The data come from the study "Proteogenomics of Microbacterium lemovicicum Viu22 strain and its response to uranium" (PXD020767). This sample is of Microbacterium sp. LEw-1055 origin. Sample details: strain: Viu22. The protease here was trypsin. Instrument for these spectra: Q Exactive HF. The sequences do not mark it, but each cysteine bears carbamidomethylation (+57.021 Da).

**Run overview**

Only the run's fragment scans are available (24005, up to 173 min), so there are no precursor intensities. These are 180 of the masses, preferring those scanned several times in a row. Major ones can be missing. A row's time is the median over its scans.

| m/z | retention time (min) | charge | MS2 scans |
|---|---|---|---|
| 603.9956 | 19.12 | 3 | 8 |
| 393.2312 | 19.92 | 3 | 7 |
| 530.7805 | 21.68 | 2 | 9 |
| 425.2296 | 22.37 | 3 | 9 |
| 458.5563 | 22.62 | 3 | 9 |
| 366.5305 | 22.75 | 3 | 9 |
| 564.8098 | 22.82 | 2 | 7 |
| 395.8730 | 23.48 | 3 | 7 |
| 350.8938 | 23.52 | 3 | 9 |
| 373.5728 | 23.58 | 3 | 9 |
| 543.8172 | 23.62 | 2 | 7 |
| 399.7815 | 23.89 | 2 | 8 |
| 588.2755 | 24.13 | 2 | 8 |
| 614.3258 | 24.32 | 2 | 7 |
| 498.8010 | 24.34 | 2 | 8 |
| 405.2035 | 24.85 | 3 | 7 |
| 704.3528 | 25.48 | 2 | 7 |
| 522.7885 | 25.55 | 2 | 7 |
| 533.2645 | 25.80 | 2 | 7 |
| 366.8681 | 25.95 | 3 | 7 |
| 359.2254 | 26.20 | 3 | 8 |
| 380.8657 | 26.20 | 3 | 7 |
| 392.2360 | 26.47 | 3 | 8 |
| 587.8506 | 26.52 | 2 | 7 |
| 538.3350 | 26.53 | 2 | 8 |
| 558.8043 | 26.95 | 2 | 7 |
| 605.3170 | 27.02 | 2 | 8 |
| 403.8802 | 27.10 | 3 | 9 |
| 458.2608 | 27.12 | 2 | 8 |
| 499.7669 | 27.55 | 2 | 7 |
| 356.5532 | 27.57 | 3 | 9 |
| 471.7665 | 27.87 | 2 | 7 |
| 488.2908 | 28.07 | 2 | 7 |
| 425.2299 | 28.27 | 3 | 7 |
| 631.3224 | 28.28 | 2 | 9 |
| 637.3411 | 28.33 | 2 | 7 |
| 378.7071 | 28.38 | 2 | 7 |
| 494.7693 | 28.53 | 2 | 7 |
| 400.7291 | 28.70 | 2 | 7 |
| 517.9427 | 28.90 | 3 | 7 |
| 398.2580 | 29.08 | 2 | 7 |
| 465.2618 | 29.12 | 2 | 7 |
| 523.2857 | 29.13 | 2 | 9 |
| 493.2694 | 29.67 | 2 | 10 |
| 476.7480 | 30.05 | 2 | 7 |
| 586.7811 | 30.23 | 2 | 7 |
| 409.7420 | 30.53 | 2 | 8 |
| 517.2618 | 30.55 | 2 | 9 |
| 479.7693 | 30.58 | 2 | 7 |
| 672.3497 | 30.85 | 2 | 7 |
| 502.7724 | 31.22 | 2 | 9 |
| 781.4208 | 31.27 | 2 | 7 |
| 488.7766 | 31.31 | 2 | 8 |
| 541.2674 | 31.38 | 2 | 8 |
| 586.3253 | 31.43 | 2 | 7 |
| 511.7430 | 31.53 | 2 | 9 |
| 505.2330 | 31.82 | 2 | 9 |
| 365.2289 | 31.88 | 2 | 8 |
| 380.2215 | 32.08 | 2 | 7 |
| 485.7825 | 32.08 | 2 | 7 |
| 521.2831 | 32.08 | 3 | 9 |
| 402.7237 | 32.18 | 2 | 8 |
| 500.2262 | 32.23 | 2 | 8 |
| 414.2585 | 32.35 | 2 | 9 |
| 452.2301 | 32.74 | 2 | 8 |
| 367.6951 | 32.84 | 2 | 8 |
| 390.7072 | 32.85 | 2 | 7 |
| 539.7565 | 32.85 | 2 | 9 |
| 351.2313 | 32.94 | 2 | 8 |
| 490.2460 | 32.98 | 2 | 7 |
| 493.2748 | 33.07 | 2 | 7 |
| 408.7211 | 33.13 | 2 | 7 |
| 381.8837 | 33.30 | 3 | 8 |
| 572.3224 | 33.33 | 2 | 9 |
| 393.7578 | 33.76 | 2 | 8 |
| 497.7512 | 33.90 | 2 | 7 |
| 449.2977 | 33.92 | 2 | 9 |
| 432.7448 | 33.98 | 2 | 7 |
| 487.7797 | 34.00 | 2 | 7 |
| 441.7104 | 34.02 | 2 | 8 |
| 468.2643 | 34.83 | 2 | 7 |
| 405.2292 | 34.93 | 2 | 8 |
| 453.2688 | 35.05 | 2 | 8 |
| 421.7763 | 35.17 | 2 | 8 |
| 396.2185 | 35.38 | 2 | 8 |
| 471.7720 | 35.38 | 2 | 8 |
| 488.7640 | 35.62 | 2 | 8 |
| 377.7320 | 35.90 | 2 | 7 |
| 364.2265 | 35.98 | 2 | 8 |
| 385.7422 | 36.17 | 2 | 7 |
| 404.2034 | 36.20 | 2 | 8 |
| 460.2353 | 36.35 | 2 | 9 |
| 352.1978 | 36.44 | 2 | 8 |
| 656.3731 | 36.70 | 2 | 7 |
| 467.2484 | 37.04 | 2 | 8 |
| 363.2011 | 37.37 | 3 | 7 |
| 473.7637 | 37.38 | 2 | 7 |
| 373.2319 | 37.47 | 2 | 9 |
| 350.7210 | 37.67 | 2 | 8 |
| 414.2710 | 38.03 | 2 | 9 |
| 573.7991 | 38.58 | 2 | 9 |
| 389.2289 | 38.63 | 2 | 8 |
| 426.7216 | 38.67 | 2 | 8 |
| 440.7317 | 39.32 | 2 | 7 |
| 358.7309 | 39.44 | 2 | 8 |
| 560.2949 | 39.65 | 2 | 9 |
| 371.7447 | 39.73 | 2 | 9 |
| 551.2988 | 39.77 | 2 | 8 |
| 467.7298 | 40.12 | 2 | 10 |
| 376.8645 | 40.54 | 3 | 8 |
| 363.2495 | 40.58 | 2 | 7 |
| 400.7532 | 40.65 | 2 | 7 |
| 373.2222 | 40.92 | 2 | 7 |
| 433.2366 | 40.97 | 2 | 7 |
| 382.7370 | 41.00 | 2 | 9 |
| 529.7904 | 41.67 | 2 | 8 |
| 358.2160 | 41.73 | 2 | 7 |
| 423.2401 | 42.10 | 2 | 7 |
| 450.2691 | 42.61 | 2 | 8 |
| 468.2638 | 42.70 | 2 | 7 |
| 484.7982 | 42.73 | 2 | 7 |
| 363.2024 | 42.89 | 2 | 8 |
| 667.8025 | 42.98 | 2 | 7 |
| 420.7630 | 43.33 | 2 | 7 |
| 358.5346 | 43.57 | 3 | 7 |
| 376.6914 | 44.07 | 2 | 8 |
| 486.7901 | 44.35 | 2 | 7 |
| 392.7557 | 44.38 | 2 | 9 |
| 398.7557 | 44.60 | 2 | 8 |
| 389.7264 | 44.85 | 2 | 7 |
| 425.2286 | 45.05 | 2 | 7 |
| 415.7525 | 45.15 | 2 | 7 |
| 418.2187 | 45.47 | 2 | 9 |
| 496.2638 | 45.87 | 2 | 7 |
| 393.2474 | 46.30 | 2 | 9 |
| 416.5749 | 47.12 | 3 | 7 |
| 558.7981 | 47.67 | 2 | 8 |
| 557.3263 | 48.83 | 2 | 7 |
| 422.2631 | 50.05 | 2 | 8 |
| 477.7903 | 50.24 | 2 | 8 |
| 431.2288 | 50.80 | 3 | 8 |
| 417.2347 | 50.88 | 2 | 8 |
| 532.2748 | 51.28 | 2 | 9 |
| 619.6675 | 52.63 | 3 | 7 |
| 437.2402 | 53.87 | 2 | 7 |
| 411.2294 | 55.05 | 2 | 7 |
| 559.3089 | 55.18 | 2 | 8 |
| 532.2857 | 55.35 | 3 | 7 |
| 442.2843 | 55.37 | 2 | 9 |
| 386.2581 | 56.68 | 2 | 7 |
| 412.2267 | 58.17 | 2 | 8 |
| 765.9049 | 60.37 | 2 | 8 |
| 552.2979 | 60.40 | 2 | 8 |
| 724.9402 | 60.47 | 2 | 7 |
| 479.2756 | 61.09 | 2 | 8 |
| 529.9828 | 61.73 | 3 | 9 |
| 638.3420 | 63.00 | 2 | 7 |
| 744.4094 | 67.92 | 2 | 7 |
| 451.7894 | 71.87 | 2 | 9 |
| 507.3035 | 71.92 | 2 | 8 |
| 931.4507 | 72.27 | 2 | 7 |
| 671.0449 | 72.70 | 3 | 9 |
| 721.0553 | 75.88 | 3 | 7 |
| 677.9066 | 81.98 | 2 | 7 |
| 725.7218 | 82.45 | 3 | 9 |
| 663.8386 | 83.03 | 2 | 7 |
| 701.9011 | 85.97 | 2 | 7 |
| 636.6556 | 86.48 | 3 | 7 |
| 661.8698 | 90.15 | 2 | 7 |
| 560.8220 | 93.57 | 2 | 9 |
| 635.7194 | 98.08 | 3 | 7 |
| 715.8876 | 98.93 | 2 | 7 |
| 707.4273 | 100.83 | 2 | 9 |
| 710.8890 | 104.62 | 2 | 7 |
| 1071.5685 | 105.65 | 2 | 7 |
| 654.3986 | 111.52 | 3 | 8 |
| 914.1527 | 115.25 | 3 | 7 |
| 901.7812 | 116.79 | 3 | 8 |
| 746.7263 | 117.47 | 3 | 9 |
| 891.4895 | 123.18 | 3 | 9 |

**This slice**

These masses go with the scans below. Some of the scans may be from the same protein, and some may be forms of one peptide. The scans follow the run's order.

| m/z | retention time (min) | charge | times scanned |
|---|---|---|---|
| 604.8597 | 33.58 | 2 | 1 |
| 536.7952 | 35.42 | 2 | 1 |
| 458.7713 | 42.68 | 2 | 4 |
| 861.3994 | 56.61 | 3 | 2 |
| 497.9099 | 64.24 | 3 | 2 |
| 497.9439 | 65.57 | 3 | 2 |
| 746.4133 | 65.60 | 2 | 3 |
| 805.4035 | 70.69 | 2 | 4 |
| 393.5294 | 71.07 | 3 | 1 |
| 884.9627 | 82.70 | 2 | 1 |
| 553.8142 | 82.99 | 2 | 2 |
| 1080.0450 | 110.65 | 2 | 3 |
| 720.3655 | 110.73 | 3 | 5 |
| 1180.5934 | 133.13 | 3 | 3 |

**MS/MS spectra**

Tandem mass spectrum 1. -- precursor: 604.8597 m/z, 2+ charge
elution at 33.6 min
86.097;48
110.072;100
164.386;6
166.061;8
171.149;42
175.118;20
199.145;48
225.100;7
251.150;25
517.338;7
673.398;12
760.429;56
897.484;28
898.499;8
Candidates:
1. VVIHSANITVR (99%)
Fragment assignments:
110.07  imm(H)
760.43  y7
86.10  imm(L/I)
199.15  b2
171.15  a2
897.48  y8
251.15  int(IH)
175.12  y1
673.40  y6
225.10  int(HS)

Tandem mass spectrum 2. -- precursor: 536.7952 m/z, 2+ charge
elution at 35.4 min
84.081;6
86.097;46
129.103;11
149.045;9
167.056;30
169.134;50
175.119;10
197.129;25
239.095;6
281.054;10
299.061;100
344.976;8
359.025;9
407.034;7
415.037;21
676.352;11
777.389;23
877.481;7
Candidates:
1. VPVTTAMTPR (90%)
Fragment assignments:
169.13  a2
197.13  b2
777.39  y7
676.35  y6
175.12  y1

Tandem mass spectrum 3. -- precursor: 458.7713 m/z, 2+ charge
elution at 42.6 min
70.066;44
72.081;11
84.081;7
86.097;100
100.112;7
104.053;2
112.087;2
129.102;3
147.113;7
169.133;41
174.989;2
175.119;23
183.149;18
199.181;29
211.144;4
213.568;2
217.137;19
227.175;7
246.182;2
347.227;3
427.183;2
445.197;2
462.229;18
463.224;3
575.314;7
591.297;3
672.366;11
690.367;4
Candidates:
1. LLVDETVK (99%)
Fragment assignments:
86.10  imm(L/I)
199.18  a2
72.08  imm(V)
84.08  imm(K-NH3)
227.18  b2
147.11  y1
690.37  y6
129.10  y1-H2O
347.23  y3
591.30  y5
246.18  y2

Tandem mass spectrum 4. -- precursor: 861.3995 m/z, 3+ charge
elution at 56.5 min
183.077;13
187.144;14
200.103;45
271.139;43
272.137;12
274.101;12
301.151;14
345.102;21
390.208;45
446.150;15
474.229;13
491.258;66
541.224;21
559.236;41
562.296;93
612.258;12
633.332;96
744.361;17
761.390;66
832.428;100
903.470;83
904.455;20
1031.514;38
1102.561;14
Candidates: no confident match

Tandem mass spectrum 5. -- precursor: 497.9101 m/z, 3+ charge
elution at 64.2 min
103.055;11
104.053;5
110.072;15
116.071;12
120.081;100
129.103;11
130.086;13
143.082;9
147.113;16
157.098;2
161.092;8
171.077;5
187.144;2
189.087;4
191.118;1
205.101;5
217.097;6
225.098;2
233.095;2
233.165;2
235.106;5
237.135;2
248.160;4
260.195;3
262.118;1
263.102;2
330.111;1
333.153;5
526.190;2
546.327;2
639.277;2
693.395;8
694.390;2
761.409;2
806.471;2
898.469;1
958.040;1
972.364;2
Candidates:
1. FDTMVHSADDILK (98%)
Fragment assignments:
120.08  imm(F)
147.11  y1
110.07  imm(H)
130.09  y1-NH3
129.10  y1-H2O
104.05  imm(M)
205.10  int(TM-CO)
235.11  a2
260.20  y2
237.14  int(VH)
761.41  y7
263.10  b2
187.14  y3++
225.10  int(HS)
233.10  int(TM)
898.47  y8

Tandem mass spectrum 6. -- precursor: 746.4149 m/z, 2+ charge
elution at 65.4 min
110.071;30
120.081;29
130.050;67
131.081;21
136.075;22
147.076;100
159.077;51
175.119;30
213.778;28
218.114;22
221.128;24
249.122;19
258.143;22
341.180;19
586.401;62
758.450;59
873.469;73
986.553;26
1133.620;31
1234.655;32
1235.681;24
Candidates:
1. SAVTFIDGDKGILR (99%)
Fragment assignments:
873.47  y8
586.40  y5
758.45  y7
159.08  b2
1234.66  y11
1133.62  y10
175.12  y1
120.08  imm(F)
986.55  y9
221.13  int(TF-CO)
258.14  b3
131.08  a2
341.18  b4-H2O
249.12  int(TF)

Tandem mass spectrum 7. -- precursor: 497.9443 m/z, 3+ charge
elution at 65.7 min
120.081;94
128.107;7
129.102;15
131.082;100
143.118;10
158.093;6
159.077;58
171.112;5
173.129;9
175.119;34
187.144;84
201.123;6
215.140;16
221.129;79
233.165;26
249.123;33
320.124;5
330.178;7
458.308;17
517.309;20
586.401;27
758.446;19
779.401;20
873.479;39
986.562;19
Same neutral mass as scan 6, in a different charge state and at about the same time. The peaks in common include that scan's b2, y1, y5, y7, y8 and y9.
Candidates:
1. SAVTFIDGDKGILR (99%)
Fragment assignments:
131.08  a2
120.08  imm(F)
221.13  int(TF-CO)
159.08  b2
873.48  y8
175.12  y1
249.12  int(TF)
586.40  y5
758.45  y7
986.56  y9
458.31  y4
143.12  int(AV-CO)
173.13  int(VT-CO)
201.12  int(VT)
158.09  y1-NH3
171.11  int(AV)

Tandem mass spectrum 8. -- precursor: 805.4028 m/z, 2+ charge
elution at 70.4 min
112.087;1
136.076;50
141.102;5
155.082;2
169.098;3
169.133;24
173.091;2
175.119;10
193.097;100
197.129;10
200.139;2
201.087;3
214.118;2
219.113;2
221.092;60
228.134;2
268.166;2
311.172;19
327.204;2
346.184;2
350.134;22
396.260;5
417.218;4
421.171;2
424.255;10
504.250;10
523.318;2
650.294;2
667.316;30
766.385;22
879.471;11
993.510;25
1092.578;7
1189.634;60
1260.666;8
Candidates:
1. GYEAPVNLVYSAGNR (99%)
Fragment assignments:
193.10  a2
1189.63  y11
221.09  b2
136.08  imm(Y)
667.32  y6
993.51  y9
169.13  int(PV-CO)
766.39  y7
350.13  b3
311.17  int(PVN)
879.47  y8
504.25  y5
175.12  y1
197.13  int(PV)
424.26  int(PVNL)
1260.67  y12
1092.58  y10
141.10  int(AP-CO)
417.22  y4
169.10  int(AP)
201.09  int(EA)
327.20  int(VNL)
200.14  int(NL-CO)
346.18  y3
650.29  y6-NH3
421.17  b4
214.12  int(VN)
173.09  int(EA-CO)
268.17  int(APV)
228.13  int(NL)
112.09  imm(R-NH3)

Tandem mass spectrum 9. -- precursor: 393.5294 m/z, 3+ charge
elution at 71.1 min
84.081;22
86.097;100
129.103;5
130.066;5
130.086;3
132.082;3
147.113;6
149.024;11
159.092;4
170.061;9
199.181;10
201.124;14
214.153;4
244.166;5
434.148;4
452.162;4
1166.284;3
Candidates:
1. KLYDDDQGPK (60%)
From: DNA primase (dnaG, A0A2T7WFN7, Microbacterium testaceum), if the peptide is right
Fragment assignments:
86.10  imm(L/I)
84.08  imm(K-NH3)
147.11  y1
129.10  y1-H2O
244.17  y2
130.09  y1-NH3

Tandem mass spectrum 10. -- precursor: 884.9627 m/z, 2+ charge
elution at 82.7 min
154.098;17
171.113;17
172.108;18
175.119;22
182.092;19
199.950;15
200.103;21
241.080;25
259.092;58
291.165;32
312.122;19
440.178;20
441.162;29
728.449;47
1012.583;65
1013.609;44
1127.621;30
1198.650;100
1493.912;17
Candidates:
1. QAEEIADGGGIGAGLAALR (90%)
Fragment assignments:
1198.65  y14
1012.58  y12
259.09  int(EE)
728.45  y8
1127.62  y13
441.16  b4-NH3
241.08  int(EE-H2O)
175.12  y1
200.10  b2
440.18  b4-H2O
312.12  b3-NH3
182.09  b2-H2O
172.11  a2
171.11  int(GI)

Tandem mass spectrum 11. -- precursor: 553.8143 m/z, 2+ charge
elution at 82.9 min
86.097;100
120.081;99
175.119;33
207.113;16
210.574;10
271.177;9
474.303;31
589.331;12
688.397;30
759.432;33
Candidates:
1. FSLAVDSVLR (99%)
Fragment assignments:
86.10  imm(L/I)
120.08  imm(F)
759.43  y7
175.12  y1
474.30  y4
688.40  y6
207.11  a2
589.33  y5
271.18  y2-NH3

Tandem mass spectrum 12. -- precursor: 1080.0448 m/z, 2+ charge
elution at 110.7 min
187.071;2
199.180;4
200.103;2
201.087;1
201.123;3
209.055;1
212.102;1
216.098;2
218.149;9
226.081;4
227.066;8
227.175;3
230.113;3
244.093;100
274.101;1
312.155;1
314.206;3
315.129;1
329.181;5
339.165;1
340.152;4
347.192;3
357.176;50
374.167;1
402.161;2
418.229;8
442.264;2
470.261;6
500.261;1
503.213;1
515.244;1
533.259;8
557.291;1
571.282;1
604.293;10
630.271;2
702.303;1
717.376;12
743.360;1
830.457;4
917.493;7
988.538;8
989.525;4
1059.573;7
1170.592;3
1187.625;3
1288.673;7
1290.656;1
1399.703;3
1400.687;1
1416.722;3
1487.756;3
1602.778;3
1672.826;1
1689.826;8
Candidates:
1. DQLISDAQTQAASILADAEAK (99%)
Fragment assignments:
244.09  b2
357.18  b3
717.38  y7
604.29  y6
218.15  y2
1689.83  y17
227.07  b2-NH3
988.54  y10
418.23  y4
533.26  y5
1059.57  y11
917.49  y9
1288.67  y13
470.26  b4
329.18  a3
340.15  b3-NH3
226.08  b2-H2O
199.18  int(LI-CO)
830.46  y8
1416.72  y14
201.12  y2-NH3
227.18  int(LI)
1187.63  y12
1399.70  y14-NH3
230.11  int(QT)
314.21  int(LIS)
347.19  y3
1170.59  y12-NH3
1602.78  y16
1487.76  y15
402.16  int(SDAQ)
216.10  a2
187.07  int(DA)
200.10  int(AQ)
442.26  a4
339.17  b3-H2O
515.24  y5-H2O
557.29  b5
201.09  int(AE)
274.10  int(SDA)
743.36  b7
315.13  int(DAQ)
212.10  int(QT-H2O)

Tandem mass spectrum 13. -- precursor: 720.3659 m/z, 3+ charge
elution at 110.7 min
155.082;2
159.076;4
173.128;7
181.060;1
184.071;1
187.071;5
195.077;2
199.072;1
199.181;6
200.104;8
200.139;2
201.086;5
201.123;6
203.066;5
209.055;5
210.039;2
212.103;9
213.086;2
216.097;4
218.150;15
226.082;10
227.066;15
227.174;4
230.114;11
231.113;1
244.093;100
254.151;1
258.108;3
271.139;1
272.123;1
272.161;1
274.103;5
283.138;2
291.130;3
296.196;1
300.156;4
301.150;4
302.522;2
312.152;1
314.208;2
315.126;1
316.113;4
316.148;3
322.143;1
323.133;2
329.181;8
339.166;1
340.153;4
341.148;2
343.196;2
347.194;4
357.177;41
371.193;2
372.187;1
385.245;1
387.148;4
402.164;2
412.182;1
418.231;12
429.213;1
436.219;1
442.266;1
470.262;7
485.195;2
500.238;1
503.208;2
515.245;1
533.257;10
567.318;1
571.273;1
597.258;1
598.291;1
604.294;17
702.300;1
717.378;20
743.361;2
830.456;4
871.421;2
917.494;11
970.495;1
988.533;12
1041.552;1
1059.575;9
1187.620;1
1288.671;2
The same neutral mass as scan 12, in a different charge state and at about the same time. The peaks in common include scan 12's y6, y7, y8, y9, y10, y11, y12 and y13.
Candidates:
1. DQLISDAQTQAASILADAEAK (99%)
Fragment assignments:
244.09  b2
357.18  b3
717.38  y7
604.29  y6
218.15  y2
227.07  b2-NH3
988.53  y10
418.23  y4
230.11  int(QT)
917.49  y9
533.26  y5
226.08  b2-H2O
212.10  int(QT-H2O)
1059.58  y11
200.10  int(AQ)
329.18  a3
470.26  b4
199.18  int(LI-CO)
201.12  y2-NH3
274.10  int(SDA)
203.07  int(SD)
187.07  int(DA)
201.09  int(AE)
301.15  int(AQT)
387.15  int(ADAE)
830.46  y8
216.10  a2
300.16  int(LAD)
227.17  int(LI)
340.15  b3-NH3
347.19  y3
316.11  int(DAE)
159.08  int(AS)
258.11  int(ADA)
316.15  int(ISD)
1288.67  y13
343.20  int(AASI)
371.19  int(LADA)
871.42  b8
743.36  b7
200.14  y2-H2O
314.21  int(LIS)
283.14  int(AQT-H2O)
402.16  int(SDAQ)
339.17  b3-H2O
296.20  int(LIS-H2O)
272.16  int(ASI)
1041.55  y11-H2O
1187.62  y12
442.27  a4
271.14  int(QAA)
272.12  int(AEA)
254.15  int(ASI-H2O)
372.19  int(TQAA)
515.25  y5-H2O
385.25  int(ASIL)

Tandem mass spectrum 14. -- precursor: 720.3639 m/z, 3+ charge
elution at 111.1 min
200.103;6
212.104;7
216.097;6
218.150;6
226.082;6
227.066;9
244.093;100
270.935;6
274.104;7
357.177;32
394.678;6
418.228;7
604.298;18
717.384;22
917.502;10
The same neutral mass as scan 12, at another charge and at about the same time. The peaks in common include scan 12's b2, b3, y2, y4, y6, y7 and y9.
Candidates:
1. DQLISDAQTQAASILADAEAK (90%)
Fragment assignments:
244.09  b2
357.18  b3
717.38  y7
604.30  y6
917.50  y9
227.07  b2-NH3
418.23  y4
274.10  int(SDA)
218.15  y2
226.08  b2-H2O
216.10  a2
200.10  int(AQ)

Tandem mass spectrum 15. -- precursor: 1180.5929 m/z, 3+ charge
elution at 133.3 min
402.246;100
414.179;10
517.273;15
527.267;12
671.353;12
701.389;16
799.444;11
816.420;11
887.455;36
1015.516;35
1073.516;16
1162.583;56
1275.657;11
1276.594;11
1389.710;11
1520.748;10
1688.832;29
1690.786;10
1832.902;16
Candidates:
1. DLYEKPNNVFVAGFIGSPAMNLFQADLADGGIR (90%)
Fragment assignments:
402.25  y4
1162.58  y11
887.46  y9
1015.52  y10
1688.83  y16
1832.90  y18
1073.52  b9
701.39  y7
517.27  y5
671.35  int(PNNVFV)
527.27  int(PAMNL)
816.42  y8
1275.66  y12
1389.71  y13
1520.75  y14
414.18  int(PAMN)

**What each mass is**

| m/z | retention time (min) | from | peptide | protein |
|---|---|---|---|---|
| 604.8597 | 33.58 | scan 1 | VVIHSANITVR | - |
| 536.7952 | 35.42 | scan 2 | VPVTTAMTPR | - |
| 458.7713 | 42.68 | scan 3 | LLVDETVK | - |
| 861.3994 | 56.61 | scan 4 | unknown | - |
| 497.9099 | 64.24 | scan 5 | FDTMVHSADDILK | - |
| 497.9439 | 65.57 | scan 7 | SAVTFIDGDKGILR | - |
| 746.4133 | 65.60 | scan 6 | SAVTFIDGDKGILR | - |
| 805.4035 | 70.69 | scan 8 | GYEAPVNLVYSAGNR | - |
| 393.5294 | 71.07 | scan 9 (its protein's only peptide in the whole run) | KLYDDDQGPK (uncertain) | dnaG, if the peptide is right (rests on one peptide) |
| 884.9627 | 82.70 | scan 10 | QAEEIADGGGIGAGLAALR | - |
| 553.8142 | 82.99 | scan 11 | FSLAVDSVLR | - |
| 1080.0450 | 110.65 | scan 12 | DQLISDAQTQAASILADAEAK | - |
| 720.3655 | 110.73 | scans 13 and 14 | DQLISDAQTQAASILADAEAK | - |
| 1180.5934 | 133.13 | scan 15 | DLYEKPNNVFVAGFIGSPAMNLFQADLADGGIR | - |